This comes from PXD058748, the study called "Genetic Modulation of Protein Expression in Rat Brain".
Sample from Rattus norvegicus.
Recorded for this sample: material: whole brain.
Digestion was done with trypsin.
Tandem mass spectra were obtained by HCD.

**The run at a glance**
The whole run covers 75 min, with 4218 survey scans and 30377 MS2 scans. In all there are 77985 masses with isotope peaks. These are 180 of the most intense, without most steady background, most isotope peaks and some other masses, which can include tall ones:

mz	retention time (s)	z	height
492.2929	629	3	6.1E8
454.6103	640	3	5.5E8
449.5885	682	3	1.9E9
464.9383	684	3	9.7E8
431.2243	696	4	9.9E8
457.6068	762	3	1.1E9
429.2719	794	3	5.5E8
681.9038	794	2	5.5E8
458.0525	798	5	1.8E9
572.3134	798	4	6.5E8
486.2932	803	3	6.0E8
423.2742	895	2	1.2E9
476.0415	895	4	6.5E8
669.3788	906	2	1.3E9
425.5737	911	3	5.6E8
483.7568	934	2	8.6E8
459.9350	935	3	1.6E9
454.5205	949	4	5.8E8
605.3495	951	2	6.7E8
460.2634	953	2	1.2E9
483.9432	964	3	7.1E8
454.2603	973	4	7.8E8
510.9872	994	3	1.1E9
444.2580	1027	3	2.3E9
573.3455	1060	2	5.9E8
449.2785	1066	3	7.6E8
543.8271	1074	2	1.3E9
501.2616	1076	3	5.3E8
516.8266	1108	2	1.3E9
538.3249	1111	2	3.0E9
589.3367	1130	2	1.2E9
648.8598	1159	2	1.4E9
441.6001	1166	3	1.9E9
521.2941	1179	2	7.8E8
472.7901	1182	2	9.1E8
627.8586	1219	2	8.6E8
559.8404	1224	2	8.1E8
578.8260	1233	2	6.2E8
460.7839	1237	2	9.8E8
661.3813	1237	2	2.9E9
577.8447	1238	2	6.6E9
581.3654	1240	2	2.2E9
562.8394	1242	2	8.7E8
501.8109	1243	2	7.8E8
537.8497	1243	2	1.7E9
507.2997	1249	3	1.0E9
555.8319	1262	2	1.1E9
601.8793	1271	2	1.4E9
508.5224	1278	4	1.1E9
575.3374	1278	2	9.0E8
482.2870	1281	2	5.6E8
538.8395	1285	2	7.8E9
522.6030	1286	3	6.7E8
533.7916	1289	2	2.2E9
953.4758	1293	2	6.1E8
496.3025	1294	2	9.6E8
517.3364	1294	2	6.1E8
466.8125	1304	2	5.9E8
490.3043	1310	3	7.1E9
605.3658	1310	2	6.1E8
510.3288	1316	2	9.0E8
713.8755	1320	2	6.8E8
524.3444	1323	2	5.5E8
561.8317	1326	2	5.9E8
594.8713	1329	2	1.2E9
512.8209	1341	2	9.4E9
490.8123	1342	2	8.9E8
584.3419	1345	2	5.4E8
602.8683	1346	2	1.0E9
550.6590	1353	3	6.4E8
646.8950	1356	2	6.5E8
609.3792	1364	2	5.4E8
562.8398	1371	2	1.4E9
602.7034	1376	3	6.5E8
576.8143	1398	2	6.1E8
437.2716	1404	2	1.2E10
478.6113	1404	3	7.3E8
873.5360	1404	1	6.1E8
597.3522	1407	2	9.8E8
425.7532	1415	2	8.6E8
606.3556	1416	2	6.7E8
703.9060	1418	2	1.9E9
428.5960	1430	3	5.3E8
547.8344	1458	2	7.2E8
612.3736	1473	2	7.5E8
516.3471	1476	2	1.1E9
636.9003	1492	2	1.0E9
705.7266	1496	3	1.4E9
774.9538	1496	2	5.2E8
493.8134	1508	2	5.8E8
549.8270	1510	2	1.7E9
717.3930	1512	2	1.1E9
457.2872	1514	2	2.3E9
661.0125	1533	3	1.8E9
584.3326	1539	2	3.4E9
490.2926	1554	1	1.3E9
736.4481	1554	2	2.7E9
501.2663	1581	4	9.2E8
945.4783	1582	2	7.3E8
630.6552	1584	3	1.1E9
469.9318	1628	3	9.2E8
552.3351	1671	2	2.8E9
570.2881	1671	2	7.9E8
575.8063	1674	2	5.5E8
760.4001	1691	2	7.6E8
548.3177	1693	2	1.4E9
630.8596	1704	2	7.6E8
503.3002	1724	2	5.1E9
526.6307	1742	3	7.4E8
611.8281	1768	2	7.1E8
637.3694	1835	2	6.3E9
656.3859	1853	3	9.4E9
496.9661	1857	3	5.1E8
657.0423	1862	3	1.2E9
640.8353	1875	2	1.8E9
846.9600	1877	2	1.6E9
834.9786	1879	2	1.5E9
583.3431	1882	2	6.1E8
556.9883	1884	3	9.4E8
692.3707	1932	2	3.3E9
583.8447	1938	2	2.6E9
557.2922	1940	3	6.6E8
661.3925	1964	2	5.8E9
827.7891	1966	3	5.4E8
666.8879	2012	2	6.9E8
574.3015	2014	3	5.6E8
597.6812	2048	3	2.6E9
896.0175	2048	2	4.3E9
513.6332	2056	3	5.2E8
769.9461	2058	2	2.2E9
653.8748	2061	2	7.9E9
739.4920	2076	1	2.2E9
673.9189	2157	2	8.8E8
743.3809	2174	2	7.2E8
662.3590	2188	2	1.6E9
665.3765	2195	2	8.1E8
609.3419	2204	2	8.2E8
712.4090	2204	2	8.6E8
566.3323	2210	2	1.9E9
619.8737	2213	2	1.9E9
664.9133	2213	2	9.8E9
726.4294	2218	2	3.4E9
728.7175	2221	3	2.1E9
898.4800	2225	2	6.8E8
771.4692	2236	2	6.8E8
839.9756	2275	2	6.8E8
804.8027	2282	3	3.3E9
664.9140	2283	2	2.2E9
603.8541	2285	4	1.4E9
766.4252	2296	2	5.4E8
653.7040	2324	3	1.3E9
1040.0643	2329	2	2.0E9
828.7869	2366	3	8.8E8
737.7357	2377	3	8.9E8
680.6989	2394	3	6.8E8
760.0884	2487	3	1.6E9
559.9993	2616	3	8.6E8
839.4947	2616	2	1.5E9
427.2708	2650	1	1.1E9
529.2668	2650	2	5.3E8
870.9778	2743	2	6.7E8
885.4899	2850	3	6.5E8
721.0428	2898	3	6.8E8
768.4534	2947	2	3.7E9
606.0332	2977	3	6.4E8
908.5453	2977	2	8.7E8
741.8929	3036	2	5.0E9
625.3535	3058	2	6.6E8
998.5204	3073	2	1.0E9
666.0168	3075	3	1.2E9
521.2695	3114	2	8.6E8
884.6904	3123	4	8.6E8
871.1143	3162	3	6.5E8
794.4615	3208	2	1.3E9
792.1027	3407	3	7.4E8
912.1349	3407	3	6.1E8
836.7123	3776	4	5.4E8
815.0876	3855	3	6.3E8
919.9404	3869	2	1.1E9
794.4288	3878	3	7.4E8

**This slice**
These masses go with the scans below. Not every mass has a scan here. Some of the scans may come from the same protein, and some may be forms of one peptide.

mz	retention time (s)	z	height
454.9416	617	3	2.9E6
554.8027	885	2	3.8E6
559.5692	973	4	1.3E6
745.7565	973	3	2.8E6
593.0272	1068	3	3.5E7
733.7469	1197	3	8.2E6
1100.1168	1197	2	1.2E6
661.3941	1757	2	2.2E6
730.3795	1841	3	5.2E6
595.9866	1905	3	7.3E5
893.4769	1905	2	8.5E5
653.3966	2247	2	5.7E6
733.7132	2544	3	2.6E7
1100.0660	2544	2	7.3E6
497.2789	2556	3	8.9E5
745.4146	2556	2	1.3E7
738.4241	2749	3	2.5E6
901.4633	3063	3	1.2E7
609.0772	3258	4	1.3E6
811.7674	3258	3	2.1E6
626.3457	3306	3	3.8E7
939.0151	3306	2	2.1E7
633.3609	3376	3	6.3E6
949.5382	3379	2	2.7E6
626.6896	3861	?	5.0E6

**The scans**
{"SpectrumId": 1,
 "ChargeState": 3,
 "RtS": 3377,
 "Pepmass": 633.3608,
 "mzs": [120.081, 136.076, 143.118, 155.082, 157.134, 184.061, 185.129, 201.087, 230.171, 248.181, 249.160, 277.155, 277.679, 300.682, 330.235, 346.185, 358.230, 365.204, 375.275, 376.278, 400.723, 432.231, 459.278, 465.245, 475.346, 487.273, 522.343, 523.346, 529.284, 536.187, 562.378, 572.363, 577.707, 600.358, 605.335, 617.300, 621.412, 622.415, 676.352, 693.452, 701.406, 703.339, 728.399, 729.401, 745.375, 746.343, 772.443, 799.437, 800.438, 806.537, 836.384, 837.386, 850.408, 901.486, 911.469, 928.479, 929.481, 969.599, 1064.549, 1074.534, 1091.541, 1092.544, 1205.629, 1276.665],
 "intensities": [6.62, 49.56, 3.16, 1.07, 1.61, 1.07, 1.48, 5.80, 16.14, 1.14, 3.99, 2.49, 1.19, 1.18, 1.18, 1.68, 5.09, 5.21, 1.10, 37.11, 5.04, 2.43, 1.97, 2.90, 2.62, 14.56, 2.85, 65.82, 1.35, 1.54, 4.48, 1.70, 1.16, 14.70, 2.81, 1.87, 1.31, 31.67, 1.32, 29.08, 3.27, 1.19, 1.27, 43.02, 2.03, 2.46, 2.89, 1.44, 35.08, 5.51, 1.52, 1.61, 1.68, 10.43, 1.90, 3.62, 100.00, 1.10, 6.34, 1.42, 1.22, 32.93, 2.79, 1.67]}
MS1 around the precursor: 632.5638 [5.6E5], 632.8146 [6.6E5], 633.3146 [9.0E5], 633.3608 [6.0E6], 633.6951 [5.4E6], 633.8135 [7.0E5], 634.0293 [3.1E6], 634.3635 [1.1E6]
First choice: (+229.16)-QELEAEYLAVFK(+229.16)
Confidence in the match: high
From: Sorting nexin-5 (Snx5, B1H267)
Assigned peaks: 376.278 y1, 523.346 y2, 622.415 y3, 693.452 y4, 806.537 y5, 969.599 y6, 358.230 b1, 487.273 b2, 600.358 b3, 729.401 b4, 800.438 b5, 929.481 b6, 1092.544 b7, 1205.629 b8, 1276.665 b9, 911.469 b6-H2O, 1074.534 b7-H2O, 330.235 a1, 459.278 a2, 572.363 a3, 701.406 a4, 772.443 a5, 901.486 a6, 1064.549 a7, 157.134 LA-CO internal, 185.129 LA internal, 201.087 EA internal, 249.160 YL-CO internal, 277.155 YL internal, 120.081 imm. F, 136.076 imm. Y, 230.171 cleaved tag

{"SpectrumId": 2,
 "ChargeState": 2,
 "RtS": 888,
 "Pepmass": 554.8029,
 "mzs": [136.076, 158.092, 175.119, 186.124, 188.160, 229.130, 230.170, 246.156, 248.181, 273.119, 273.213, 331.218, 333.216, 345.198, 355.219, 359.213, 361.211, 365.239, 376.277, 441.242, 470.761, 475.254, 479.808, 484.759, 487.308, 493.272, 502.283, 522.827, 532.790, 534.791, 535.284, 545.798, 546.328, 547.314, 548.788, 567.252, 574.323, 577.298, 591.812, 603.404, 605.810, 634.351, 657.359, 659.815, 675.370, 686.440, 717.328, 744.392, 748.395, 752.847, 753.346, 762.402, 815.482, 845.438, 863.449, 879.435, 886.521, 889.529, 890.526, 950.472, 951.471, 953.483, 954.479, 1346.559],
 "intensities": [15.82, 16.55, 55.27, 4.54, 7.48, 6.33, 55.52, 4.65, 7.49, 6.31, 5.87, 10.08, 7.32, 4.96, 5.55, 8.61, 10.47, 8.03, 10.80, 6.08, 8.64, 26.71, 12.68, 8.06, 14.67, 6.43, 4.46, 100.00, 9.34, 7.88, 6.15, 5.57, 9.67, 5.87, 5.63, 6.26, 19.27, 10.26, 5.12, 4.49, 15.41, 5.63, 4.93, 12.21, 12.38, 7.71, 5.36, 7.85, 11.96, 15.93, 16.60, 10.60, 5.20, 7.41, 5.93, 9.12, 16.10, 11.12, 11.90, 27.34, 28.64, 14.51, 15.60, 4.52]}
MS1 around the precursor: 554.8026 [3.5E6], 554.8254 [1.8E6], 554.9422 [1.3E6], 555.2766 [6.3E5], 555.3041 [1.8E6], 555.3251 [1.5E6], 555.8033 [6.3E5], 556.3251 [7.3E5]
First choice: (+229.16)-MNVTSTAR
Confidence in the match: high
From: S-phase cyclin A-associated protein in the ER (Scaper, A0ABK0M1U7)
Assigned peaks: 175.119 y1, 246.156 y2, 535.284 y5, 634.351 y6, 748.395 y7, 361.211 b1, 475.254 b2, 574.323 b3, 675.370 b4, 762.402 b5, 863.449 b6, 158.092 y1-NH3, 229.130 y2-NH3, 657.359 b4-H2O, 744.392 b5-H2O, 845.438 b6-H2O, 333.216 a1, 546.328 a3, 545.798 parent-H2O^2, 230.170 cleaved tag

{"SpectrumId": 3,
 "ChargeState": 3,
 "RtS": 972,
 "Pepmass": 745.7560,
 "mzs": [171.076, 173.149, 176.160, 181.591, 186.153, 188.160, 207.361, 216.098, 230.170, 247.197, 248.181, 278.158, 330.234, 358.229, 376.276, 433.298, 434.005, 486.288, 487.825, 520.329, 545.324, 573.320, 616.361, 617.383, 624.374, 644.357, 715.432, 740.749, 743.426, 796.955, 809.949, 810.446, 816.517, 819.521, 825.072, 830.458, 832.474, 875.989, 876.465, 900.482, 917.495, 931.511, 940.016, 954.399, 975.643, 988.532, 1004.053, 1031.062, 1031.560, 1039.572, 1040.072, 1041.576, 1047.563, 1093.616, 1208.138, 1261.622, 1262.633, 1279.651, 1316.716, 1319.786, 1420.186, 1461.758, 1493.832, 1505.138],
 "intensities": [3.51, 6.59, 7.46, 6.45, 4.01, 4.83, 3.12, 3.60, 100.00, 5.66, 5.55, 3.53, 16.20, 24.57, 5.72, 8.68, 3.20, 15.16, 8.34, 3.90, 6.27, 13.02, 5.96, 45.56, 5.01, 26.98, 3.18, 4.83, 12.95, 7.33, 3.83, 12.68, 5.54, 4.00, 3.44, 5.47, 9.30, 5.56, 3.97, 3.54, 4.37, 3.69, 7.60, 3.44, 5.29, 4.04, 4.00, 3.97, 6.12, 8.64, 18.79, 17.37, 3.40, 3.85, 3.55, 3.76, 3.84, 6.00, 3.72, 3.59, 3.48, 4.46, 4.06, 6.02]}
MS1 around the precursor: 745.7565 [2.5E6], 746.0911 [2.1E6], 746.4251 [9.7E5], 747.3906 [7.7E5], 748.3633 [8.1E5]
First choice: (+229.16)-QQSAVSSAGSEK(+229.16)PSGK(+229.16)
Confidence in the match: high
From: Transcriptional regulator ATRX (Atrx, A0A8I6GFB1)
Assigned peaks: 376.276 y1, 433.298 y2, 520.329 y3, 617.383 y4, 487.825 y5^2, 624.374 y8^2, 358.229 b1, 486.288 b2, 573.320 b3, 644.357 b4, 743.426 b5, 830.458 b6, 917.495 b7, 988.532 b8, 1261.622 b11, 809.949 b12^2, 330.234 a1, 545.324 a3, 616.361 a4, 715.432 a5, 216.098 SAG internal, 230.170 cleaved tag, 1262.633 b11 iso1

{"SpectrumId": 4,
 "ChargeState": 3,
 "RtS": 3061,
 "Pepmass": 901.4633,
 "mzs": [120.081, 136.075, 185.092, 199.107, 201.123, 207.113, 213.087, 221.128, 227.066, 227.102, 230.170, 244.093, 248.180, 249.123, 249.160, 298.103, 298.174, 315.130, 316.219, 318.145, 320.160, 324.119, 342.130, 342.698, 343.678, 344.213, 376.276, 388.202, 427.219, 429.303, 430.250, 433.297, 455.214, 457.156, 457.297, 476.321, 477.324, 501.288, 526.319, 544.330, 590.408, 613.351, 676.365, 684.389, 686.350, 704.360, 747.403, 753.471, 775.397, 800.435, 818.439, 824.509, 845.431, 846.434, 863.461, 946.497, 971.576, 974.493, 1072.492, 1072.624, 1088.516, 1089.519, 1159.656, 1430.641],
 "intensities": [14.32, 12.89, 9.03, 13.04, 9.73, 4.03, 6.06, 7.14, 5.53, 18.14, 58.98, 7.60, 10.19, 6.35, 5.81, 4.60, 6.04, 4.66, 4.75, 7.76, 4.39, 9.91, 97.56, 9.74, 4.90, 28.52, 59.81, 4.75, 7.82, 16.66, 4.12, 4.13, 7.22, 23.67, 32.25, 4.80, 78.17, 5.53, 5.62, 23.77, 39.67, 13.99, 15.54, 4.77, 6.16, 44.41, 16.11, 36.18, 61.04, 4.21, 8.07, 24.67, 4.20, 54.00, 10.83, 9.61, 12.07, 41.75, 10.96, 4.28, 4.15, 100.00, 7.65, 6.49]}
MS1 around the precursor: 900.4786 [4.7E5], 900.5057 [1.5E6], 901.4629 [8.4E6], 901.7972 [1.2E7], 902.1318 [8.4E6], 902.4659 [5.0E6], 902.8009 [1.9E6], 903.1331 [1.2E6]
First choice: (+229.16)-NISC(+57.02)AAQDPEDLSTFAYITK(+229.16)
Confidence in the match: high
From: Ankyrin repeat and sterile alpha motif domain containing 1B (Anks1b, F1M2J2)
Assigned peaks: 376.276 y1, 477.324 y2, 590.408 y3, 753.471 y4, 824.509 y5, 971.576 y6, 1072.624 y7, 1159.656 y8, 344.213 b1, 457.297 b2, 544.330 b3, 704.360 b4, 775.397 b5, 846.434 b6, 974.493 b7, 1089.519 b8, 1430.641 b11, 526.319 b3-H2O, 686.350 b4-H2O, 1072.492 b8-NH3, 316.219 a1, 429.303 a2, 676.365 a4, 747.403 a5, 818.439 a6, 946.497 a7, 185.092 DP-CO internal, 199.107 PE-CO internal, 201.123 IS internal, 213.087 DP internal, 221.128 TF-CO internal, 227.102 PE internal, 244.093 QD internal, 249.123 TF internal, 315.130 AQD internal, 320.160 TFA internal, 324.119 DPE-H2O internal, 342.130 DPE internal, 455.214 PEDL internal, 457.156 DPED internal, 120.081 imm. F, 136.075 imm. Y, 230.170 cleaved tag

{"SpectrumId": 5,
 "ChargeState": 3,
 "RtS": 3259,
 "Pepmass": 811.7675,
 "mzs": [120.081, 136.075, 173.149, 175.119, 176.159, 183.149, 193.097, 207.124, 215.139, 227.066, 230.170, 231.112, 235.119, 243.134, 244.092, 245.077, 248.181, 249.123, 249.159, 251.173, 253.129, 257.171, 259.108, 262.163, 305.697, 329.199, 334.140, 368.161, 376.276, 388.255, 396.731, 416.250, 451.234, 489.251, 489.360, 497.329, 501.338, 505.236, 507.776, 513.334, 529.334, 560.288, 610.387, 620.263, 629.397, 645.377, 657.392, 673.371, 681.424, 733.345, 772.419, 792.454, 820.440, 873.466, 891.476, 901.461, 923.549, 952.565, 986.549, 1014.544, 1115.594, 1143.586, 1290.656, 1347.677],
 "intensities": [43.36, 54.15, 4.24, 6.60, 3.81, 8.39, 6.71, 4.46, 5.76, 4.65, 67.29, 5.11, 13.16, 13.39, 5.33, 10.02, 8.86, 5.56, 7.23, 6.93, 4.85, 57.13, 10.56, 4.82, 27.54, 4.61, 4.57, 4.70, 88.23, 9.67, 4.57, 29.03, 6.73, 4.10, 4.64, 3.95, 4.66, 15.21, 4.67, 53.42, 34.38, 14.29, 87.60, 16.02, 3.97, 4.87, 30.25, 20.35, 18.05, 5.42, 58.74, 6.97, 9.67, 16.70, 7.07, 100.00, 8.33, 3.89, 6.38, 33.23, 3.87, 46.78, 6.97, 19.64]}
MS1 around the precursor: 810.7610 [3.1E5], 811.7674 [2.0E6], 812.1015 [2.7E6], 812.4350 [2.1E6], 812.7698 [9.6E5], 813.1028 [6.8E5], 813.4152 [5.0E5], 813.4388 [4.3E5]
First choice: (+229.16)-WIQDEIEFGYIEAPHK(+229.16)
Confidence in the match: high
From: Protein-arginine deiminase type-2 (Padi2, P20717)
Assigned peaks: 376.276 y1, 513.334 y2, 257.171 y2^2, 610.387 y3, 305.697 y3^2, 681.424 y4, 923.549 y6, 416.250 b1, 529.334 b2, 657.392 b3, 772.419 b4, 901.461 b5, 1014.544 b6, 1143.586 b7, 1290.656 b8, 1347.677 b9, 792.454 y5-H2O, 396.731 y5-H2O^2, 388.255 a1, 501.338 a2, 629.397 a3, 873.466 a5, 986.549 a6, 1115.594 a7, 207.124 PH-CO internal, 215.139 EI-CO internal, 227.066 DE-H2O internal, 235.119 PH internal, 243.134 EI internal, 244.092 QD internal, 245.077 DE internal, 334.140 EFG internal, 368.161 FGY internal, 120.081 imm. F, 136.075 imm. Y, 230.170 cleaved tag

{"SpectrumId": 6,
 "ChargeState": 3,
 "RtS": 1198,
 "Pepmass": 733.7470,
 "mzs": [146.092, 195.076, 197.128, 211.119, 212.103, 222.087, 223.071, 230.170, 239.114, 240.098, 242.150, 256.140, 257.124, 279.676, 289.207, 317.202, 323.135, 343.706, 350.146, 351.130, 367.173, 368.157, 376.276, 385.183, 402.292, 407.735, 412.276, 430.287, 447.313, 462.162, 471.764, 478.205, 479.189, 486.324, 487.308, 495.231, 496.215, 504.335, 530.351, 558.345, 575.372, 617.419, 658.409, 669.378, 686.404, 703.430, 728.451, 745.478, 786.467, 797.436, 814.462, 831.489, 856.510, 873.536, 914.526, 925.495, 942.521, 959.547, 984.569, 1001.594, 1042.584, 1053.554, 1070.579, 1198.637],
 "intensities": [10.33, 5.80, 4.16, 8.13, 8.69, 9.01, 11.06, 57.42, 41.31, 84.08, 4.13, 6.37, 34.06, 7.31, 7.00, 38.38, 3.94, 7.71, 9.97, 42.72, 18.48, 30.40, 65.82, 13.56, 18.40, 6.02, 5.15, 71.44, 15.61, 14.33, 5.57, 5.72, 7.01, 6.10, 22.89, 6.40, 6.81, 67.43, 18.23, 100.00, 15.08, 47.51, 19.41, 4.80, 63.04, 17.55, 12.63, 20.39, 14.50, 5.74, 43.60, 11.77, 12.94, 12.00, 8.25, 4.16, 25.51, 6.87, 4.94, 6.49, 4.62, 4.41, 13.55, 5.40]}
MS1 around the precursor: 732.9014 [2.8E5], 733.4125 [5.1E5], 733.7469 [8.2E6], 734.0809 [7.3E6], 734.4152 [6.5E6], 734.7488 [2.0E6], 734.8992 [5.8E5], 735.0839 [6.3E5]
First choice: (+229.16)-SLQQQQQQQQQLQK(+229.16)
Confidence in the match: high
From: a variant or close relative of Misshapen-like kinase 1 (Mink1, F1LP90)
Assigned peaks: 376.276 y1, 504.335 y2, 617.419 y3, 745.478 y4, 873.536 y5, 1001.594 y6, 317.202 b1, 430.287 b2, 558.345 b3, 686.404 b4, 814.462 b5, 942.521 b6, 1070.579 b7, 1198.637 b8, 486.324 y2-H2O, 487.308 y2-NH3, 728.451 y4-NH3, 856.510 y5-NH3, 984.569 y6-NH3, 412.276 b2-H2O, 669.378 b4-NH3, 797.436 b5-NH3, 925.495 b6-NH3, 1053.554 b7-NH3, 289.207 a1, 402.292 a2, 530.351 a3, 658.409 a4, 786.467 a5, 914.526 a6, 1042.584 a7, 242.150 LQ internal, 257.124 QQ internal, 385.183 QQQ internal, 230.170 cleaved tag

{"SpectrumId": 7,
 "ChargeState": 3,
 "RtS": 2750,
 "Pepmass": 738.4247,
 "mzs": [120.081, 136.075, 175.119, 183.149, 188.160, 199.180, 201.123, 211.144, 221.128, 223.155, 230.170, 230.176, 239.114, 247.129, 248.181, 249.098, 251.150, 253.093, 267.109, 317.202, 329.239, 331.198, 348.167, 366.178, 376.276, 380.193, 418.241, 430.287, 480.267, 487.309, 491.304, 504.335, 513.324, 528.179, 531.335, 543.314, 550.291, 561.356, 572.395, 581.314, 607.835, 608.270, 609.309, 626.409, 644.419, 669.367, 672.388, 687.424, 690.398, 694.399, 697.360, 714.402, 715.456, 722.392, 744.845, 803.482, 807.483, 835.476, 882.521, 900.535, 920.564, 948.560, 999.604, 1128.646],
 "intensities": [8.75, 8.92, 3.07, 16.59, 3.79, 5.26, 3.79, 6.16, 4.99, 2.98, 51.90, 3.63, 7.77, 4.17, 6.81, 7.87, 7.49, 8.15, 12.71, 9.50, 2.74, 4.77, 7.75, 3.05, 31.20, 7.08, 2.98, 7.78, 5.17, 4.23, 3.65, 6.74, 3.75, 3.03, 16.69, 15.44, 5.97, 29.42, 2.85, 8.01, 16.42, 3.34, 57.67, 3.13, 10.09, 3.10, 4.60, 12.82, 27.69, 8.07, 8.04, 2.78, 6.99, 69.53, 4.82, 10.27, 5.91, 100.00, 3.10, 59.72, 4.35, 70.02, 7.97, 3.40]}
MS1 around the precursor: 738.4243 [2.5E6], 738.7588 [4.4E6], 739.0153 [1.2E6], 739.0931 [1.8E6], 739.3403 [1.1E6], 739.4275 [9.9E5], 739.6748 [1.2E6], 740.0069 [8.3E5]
First choice: (+229.16)-SYEILLHEVPIEGQK(+229.16)
Confidence in the match: high
From: Krev interaction trapped protein 1 (Krit1, A6K277)
Assigned peaks: 376.276 y1, 504.335 y2, 561.356 y3, 690.398 y4, 803.482 y5, 900.535 y6, 999.604 y7, 1128.646 y8, 317.202 b1, 480.267 b2, 609.309 b3, 722.392 b4, 835.476 b5, 948.560 b6, 543.314 b7^2, 607.835 b8^2, 487.309 y2-NH3, 672.388 y4-H2O, 882.521 y6-H2O, 491.304 y7-H2O^2, 581.314 a3, 694.399 a4, 807.483 a5, 920.564 a6, 183.149 PI-CO internal, 211.144 PI internal, 223.155 LH-CO internal, 239.114 HE-CO internal, 249.098 HE-H2O internal, 251.150 LH internal, 267.109 HE internal, 348.167 HEV-H2O internal, 366.178 HEV internal, 380.193 LHE internal, 136.075 imm. Y, 230.170 cleaved tag

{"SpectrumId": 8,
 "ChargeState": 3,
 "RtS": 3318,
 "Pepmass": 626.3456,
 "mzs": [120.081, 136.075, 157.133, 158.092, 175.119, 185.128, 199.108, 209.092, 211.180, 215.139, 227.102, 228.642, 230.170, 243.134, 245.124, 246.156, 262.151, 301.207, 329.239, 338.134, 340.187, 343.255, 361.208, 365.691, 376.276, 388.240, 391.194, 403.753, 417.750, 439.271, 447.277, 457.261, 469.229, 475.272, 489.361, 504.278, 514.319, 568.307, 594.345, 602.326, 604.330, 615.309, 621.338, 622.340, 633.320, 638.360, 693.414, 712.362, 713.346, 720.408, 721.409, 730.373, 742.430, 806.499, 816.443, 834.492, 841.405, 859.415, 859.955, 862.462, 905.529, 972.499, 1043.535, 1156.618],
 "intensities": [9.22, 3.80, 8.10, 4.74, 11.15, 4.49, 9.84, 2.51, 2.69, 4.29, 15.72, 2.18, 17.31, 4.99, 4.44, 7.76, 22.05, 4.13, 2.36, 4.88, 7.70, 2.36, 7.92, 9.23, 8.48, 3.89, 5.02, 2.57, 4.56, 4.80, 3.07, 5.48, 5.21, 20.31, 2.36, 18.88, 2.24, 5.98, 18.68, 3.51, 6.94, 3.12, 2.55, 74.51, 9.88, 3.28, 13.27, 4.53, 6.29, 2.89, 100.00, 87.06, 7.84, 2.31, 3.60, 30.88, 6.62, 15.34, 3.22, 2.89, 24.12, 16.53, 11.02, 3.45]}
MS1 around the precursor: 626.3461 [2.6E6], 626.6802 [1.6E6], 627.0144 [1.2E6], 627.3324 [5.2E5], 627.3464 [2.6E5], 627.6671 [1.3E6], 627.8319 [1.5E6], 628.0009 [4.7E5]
First choice: (+229.16)-ASSFVLALEPELESR
Confidence in the match: high
From: Dolichyl-diphosphooligosaccharide--protein glycosyltransferase subunit 1 (Rpn1, P07153)
Assigned peaks: 175.119 y1, 262.151 y2, 391.194 y3, 504.278 y4, 633.320 y5, 730.373 y6, 365.691 y6^2, 859.415 y7, 972.499 y8, 1043.535 y9, 1156.618 y10, 301.207 b1, 388.240 b2, 475.272 b3, 622.340 b4, 721.409 b5, 834.492 b6, 905.529 b7, 158.092 y1-NH3, 245.124 y2-NH3, 615.309 y5-H2O, 712.362 y6-H2O, 713.346 y6-NH3, 841.405 y7-H2O, 457.261 b3-H2O, 604.330 b4-H2O, 447.277 a3, 594.345 a4, 693.414 a5, 806.499 a6, 157.133 LA-CO internal, 185.128 LA internal, 199.108 EP-CO internal, 209.092 EP-H2O internal, 215.139 LE-CO internal, 227.102 EP internal, 243.134 LE internal, 340.187 LEP internal, 469.229 LEPE internal, 120.081 imm. F, 230.170 cleaved tag

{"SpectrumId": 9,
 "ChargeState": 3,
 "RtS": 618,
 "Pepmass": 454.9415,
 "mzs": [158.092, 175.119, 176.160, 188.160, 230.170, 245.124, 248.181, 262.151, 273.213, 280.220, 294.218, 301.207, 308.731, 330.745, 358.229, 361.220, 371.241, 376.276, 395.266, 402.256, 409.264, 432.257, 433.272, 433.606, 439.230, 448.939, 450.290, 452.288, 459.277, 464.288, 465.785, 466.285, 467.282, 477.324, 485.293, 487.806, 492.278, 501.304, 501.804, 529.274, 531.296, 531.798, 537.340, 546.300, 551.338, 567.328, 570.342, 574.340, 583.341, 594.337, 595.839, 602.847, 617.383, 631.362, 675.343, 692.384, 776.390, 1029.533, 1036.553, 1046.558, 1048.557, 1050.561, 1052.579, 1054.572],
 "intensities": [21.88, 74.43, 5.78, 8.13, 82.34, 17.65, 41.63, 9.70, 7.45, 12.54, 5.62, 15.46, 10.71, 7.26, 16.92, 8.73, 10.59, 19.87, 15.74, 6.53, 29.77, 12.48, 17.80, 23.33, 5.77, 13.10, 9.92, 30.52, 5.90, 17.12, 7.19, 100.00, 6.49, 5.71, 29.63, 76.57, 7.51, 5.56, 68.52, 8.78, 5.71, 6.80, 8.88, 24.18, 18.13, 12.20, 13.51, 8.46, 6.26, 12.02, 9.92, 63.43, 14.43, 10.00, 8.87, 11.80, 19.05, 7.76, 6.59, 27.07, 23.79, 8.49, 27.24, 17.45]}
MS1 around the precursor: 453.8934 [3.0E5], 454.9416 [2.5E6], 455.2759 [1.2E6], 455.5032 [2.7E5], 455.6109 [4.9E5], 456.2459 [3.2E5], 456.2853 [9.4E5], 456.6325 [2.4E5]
First choice: (+229.16)-K(+229.16)TENAVSR
Confidence in the match: high
From: Isoleucine--tRNA ligase, cytoplasmic (Iars1, F1LS86)
Assigned peaks: 175.119 y1, 262.151 y2, 361.220 y3, 432.257 y4, 546.300 y5, 675.343 y6, 776.390 y7, 294.218 b1^2, 409.264 b3^2, 466.285 b4^2, 501.804 b5^2, 551.338 b6^2, 158.092 y1-NH3, 245.124 y2-NH3, 529.274 y5-NH3, 448.939 parent-H2O^3, 230.170 cleaved tag

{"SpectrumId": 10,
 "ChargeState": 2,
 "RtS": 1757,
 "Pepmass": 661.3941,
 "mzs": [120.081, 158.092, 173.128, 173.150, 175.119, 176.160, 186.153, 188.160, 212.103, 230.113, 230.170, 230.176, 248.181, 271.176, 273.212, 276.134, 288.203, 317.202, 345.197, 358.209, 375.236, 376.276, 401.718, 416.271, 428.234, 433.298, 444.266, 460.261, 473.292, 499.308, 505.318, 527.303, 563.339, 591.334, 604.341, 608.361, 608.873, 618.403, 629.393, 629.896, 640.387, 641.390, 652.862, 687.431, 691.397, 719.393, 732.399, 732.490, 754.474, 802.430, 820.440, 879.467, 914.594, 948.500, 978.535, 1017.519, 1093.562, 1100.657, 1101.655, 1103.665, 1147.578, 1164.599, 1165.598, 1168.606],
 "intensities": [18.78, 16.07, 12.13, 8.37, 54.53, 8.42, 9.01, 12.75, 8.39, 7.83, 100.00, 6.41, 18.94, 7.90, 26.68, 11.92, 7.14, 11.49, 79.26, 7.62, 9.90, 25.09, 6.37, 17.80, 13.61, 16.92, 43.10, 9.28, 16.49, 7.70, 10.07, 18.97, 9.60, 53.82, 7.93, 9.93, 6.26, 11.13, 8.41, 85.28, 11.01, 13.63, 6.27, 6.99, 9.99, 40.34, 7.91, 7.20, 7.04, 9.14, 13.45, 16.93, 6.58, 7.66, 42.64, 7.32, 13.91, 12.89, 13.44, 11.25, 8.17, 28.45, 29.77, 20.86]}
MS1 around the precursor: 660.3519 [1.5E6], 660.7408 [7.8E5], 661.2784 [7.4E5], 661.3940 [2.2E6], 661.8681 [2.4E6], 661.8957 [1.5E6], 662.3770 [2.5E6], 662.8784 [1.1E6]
First choice: (+229.16)-DM(+15.99)VILEK(+229.16)
Confidence in the match: medium
Could also be: (+229.16)-DM(+15.99)VLLEK(+229.16) [very low]; (+229.16)-DVM(+15.99)ILEK(+229.16) [very low]
From: Coiled-coil domain-containing protein 90B, mitochondrial (Ccdc90b, Q4V897), if the peptide is right
Assigned peaks, assuming the first: 376.276 y1, 505.318 y2, 618.403 y3, 345.197 b1, 428.234 b2-CH4SO, 527.303 b3-CH4SO, 640.387 b4-CH4SO, 317.202 a1, 629.393 parent-CH4SO^2, 230.170 cleaved tag

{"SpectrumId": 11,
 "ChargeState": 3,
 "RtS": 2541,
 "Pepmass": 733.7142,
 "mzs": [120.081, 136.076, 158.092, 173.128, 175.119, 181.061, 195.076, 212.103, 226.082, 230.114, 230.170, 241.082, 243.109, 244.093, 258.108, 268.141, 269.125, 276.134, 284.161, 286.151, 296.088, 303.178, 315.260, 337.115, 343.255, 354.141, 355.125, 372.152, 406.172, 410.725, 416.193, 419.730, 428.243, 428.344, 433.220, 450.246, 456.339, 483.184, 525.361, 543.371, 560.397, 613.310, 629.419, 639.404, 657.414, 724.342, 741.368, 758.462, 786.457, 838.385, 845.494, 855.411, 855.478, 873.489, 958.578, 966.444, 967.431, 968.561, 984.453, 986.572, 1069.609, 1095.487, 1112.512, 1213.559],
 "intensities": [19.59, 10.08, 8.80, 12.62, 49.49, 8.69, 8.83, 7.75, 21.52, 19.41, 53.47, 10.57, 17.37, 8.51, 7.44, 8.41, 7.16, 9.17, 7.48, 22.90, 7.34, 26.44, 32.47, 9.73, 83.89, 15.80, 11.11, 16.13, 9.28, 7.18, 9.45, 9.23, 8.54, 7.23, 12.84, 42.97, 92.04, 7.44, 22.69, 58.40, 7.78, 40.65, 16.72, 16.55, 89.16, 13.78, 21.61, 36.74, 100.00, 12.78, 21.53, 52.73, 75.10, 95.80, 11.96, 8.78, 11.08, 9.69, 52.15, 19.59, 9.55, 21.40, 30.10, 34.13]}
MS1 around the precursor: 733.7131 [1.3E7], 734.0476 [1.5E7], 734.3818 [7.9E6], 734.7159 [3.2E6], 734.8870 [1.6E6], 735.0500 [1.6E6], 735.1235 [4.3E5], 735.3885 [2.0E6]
First choice: (+229.16)-ILSNESLTQENQYFQR
Confidence in the match: high
From: Protein-arginine deiminase type-2 (Padi2, P20717)
Assigned peaks: 175.119 y1, 303.178 y2, 450.246 y3, 613.310 y4, 741.368 y5, 855.411 y6, 984.453 y7, 1112.512 y8, 1213.559 y9, 343.255 b1, 456.339 b2, 543.371 b3, 657.414 b4, 786.457 b5, 873.489 b6, 986.572 b7, 158.092 y1-NH3, 286.151 y2-NH3, 433.220 y3-NH3, 724.342 y5-NH3, 838.385 y6-NH3, 966.444 y7-H2O, 967.431 y7-NH3, 1095.487 y8-NH3, 525.361 b3-H2O, 639.404 b4-H2O, 855.478 b6-H2O, 968.561 b7-H2O, 1069.609 b8-H2O, 315.260 a1, 428.344 a2, 629.419 a4, 758.462 a5, 845.494 a6, 958.578 a7, 212.103 TQ-H2O internal, 226.082 NE-H2O internal, 230.114 TQ internal, 243.109 NQ internal, 244.093 NE internal, 258.108 QE internal, 276.134 FQ internal, 354.141 QEN-H2O internal, 372.152 QEN internal, 406.172 NQY internal, 120.081 imm. F, 136.076 imm. Y, 230.170 cleaved tag

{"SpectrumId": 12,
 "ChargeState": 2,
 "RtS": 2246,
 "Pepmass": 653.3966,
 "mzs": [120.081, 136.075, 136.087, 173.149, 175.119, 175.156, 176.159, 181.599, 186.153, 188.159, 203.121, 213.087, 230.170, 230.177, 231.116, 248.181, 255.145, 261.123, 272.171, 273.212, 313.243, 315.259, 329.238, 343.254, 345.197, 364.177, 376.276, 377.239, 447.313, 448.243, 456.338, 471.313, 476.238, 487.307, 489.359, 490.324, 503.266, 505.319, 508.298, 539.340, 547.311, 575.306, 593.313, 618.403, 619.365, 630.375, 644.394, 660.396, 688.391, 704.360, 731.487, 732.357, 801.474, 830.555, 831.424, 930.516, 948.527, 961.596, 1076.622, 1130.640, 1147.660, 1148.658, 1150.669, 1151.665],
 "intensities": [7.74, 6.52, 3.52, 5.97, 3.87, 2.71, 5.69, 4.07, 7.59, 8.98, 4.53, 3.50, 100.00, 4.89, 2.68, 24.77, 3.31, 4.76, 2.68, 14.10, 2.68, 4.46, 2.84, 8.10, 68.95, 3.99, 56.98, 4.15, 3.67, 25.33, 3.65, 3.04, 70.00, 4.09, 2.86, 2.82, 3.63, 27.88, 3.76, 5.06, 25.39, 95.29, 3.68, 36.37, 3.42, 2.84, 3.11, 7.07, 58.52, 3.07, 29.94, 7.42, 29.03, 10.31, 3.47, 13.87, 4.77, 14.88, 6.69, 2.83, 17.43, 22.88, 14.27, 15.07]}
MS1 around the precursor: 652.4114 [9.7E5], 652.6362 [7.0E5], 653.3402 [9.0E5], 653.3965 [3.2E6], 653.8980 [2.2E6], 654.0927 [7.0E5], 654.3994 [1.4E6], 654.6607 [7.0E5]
First choice: (+229.16)-DMVILEK(+229.16)
Confidence in the match: medium
Could also be: (+229.16)-DMVLLEK(+229.16) [very low]
The sequence fits with Ile and with Leu.
From: Coiled-coil domain-containing protein 90B, mitochondrial (Ccdc90b, Q4V897)
Assigned peaks, assuming the first: 376.276 y1, 505.319 y2, 618.403 y3, 731.487 y4, 830.555 y5, 961.596 y6, 345.197 b1, 476.238 b2, 575.306 b3, 688.391 b4, 801.474 b5, 930.516 b6, 487.307 y2-H2O, 448.243 a2, 547.311 a3, 660.396 a4, 644.394 parent-H2O^2, 203.121 MV-CO internal, 231.116 MV internal, 230.170 cleaved tag

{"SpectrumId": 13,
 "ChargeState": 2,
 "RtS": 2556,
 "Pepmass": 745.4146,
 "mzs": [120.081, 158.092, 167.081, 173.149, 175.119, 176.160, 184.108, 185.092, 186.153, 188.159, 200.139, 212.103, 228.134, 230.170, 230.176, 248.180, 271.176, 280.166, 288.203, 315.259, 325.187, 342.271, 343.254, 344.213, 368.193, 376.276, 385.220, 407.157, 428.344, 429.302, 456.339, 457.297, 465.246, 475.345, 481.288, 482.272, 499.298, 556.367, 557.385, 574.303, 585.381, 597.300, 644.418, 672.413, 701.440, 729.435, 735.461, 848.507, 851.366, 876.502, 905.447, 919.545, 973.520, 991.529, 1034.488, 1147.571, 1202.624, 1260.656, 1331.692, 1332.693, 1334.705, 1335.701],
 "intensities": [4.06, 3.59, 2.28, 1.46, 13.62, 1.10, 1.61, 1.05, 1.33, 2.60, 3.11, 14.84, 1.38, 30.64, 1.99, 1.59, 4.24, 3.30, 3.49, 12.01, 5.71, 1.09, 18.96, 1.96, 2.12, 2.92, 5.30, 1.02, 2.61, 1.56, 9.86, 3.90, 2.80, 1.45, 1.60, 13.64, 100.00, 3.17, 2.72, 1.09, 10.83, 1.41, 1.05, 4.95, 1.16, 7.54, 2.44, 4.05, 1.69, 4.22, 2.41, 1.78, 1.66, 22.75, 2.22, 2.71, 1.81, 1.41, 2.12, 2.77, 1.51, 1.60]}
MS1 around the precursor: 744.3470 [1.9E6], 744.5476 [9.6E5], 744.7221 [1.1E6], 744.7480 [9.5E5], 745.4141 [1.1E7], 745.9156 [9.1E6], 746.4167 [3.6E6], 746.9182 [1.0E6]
First choice: (+229.16)-LLESGFDPNIR
Confidence in the match: high
From: Ankyrin repeat domain-containing protein 46 (Ankrd46, Q76K24)
Assigned peaks: 175.119 y1, 288.203 y2, 499.298 y4, 905.447 y8, 1034.488 y9, 1147.571 y10, 343.254 b1, 456.339 b2, 585.381 b3, 672.413 b4, 729.435 b5, 876.502 b6, 991.529 b7, 1202.624 b9, 158.092 y1-NH3, 271.176 y2-NH3, 385.220 y3-NH3, 481.288 y4-H2O, 482.272 y4-NH3, 597.300 y5-NH3, 973.520 b7-H2O, 315.259 a1, 428.344 a2, 557.385 a3, 644.418 a4, 701.440 a5, 848.507 a6, 184.108 PN-CO internal, 200.139 NI-CO internal, 212.103 PN internal, 228.134 NI internal, 325.187 PNI internal, 407.157 SGFD internal, 120.081 imm. F, 230.170 cleaved tag

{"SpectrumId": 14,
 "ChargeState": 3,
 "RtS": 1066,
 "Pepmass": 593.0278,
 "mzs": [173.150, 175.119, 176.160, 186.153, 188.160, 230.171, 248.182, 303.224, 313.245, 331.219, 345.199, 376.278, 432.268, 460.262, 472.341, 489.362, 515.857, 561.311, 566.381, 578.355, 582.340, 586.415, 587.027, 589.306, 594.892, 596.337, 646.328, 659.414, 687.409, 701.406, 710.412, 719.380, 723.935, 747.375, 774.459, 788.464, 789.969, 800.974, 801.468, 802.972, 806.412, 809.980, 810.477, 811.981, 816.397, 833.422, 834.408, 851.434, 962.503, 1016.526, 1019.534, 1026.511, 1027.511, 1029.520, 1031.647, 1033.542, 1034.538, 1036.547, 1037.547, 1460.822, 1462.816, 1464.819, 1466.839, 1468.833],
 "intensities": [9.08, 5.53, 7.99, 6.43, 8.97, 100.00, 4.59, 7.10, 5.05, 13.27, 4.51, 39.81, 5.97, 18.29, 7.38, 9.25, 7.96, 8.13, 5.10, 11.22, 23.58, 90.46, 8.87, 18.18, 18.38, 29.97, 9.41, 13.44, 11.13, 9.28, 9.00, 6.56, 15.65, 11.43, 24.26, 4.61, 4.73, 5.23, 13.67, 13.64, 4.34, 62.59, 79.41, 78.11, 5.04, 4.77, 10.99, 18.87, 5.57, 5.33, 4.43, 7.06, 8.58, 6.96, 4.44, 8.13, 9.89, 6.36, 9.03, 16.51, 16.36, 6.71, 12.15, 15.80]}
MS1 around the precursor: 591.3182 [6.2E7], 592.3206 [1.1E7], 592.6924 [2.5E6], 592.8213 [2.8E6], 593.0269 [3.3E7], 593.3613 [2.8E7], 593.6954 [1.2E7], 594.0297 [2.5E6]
First choice: (+229.16)-TEEGTSK(+229.16)PLK(+229.16)
Confidence in the match: high
From: Inositol 1,4,5-trisphosphate-gated calcium channel ITPR1 (Itpr1, P29994)
Assigned peaks: 376.278 y1, 489.362 y2, 586.415 y3, 472.341 y4^2, 515.857 y5^2, 566.381 y6^2, 594.892 y7^2, 659.414 y8^2, 723.935 y9^2, 331.219 b1, 460.262 b2, 589.306 b3, 646.328 b4, 747.375 b5, 834.408 b6, 596.337 b7^2, 701.406 b9^2, 816.397 b6-H2O, 303.224 a1, 432.268 a2, 561.311 a3, 719.380 a5, 806.412 a6, 587.027 parent-H2O^3, 230.171 cleaved tag

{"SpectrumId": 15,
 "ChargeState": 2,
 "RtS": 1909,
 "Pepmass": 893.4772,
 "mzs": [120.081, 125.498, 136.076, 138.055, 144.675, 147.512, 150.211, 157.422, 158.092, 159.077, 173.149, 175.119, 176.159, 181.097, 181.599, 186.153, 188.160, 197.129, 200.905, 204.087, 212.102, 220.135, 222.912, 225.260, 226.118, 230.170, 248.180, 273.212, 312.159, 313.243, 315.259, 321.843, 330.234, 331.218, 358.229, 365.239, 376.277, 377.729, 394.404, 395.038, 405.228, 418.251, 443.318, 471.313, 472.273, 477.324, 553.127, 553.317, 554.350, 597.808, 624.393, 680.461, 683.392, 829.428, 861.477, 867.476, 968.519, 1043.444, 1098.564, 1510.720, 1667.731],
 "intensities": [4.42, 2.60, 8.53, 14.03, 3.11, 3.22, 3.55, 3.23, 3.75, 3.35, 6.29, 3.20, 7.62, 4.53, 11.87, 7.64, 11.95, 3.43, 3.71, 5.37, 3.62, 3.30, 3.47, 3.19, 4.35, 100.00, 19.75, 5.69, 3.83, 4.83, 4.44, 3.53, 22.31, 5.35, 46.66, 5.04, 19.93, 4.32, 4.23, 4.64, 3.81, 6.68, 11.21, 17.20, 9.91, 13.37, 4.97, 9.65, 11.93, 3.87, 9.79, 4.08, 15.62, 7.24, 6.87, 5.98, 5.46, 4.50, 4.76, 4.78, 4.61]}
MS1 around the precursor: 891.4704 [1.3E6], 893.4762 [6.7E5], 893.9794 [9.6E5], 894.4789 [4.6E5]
First choice: (+229.16)-QLM(+15.99)EATNEFTK(+229.16)
Confidence in the match: high
From: Coiled-coil domain-containing protein 90B, mitochondrial (Ccdc90b, Q4V897)
Assigned peaks: 376.277 y1, 477.324 y2, 624.393 y3, 867.476 y5, 968.519 y6, 358.229 b1, 471.313 b2, 554.350 b3-CH4SO, 683.392 b4-CH4SO, 1098.564 b8-CH4SO, 330.234 a1, 443.318 a2, 861.477 parent-CH4SO^2, 120.081 imm. F, 230.170 cleaved tag

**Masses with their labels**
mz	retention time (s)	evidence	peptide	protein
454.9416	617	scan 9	(+229.16)-K(+229.16)TENAVSR	Iars1
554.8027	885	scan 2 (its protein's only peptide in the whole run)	(+229.16)-MNVTSTAR	Scaper (rests on one peptide)
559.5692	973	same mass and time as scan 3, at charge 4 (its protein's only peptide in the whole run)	(+229.16)-QQSAVSSAGSEK(+229.16)PSGK(+229.16)	Atrx (rests on one peptide)
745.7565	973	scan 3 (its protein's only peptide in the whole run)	(+229.16)-QQSAVSSAGSEK(+229.16)PSGK(+229.16)	Atrx (rests on one peptide)
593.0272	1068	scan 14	(+229.16)-TEEGTSK(+229.16)PLK(+229.16)	Itpr1
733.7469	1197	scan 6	(+229.16)-SLQQQQQQQQQLQK(+229.16)	a variant or close relative of Mink1
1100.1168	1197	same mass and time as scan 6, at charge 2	(+229.16)-SLQQQQQQQQQLQK(+229.16)	a variant or close relative of Mink1
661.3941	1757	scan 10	(+229.16)-DM(+15.99)VILEK(+229.16) (uncertain)	Ccdc90b, if the peptide is right
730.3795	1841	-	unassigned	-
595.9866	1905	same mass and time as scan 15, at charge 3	(+229.16)-QLM(+15.99)EATNEFTK(+229.16)	Ccdc90b
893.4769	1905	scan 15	(+229.16)-QLM(+15.99)EATNEFTK(+229.16)	Ccdc90b
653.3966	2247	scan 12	(+229.16)-DMVILEK(+229.16) (I or L uncertain)	Ccdc90b
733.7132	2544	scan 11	(+229.16)-ILSNESLTQENQYFQR	Padi2
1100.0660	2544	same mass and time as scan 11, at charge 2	(+229.16)-ILSNESLTQENQYFQR	Padi2
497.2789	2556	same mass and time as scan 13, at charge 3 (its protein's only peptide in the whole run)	(+229.16)-LLESGFDPNIR	Ankrd46 (rests on one peptide)
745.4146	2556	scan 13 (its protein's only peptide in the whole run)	(+229.16)-LLESGFDPNIR	Ankrd46 (rests on one peptide)
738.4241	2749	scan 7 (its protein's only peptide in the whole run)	(+229.16)-SYEILLHEVPIEGQK(+229.16)	Krit1 (rests on one peptide)
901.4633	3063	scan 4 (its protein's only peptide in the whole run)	(+229.16)-NISC(+57.02)AAQDPEDLSTFAYITK(+229.16)	Anks1b (rests on one peptide)
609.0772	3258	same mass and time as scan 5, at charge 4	(+229.16)-WIQDEIEFGYIEAPHK(+229.16)	Padi2
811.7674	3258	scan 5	(+229.16)-WIQDEIEFGYIEAPHK(+229.16)	Padi2
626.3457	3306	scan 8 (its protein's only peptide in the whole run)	(+229.16)-ASSFVLALEPELESR	Rpn1 (rests on one peptide)
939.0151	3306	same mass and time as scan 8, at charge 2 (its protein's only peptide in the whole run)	(+229.16)-ASSFVLALEPELESR	Rpn1 (rests on one peptide)
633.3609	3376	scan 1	(+229.16)-QELEAEYLAVFK(+229.16)	Snx5
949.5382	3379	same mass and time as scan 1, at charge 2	(+229.16)-QELEAEYLAVFK(+229.16)	Snx5
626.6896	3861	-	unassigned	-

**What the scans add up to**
- Scans 5 and 11: 2 peptides of Protein-arginine deiminase type-2 (Padi2, P20717). These scans cover residues 348-363 and 531-546 of its 665 residues.
- Scans 12 and 15: 2 peptides of Coiled-coil domain-containing protein 90B, mitochondrial (Ccdc90b, Q4V897). These scans cover residues 125-131 and 187-197 of its 256 residues. Scan 10 may belong here too.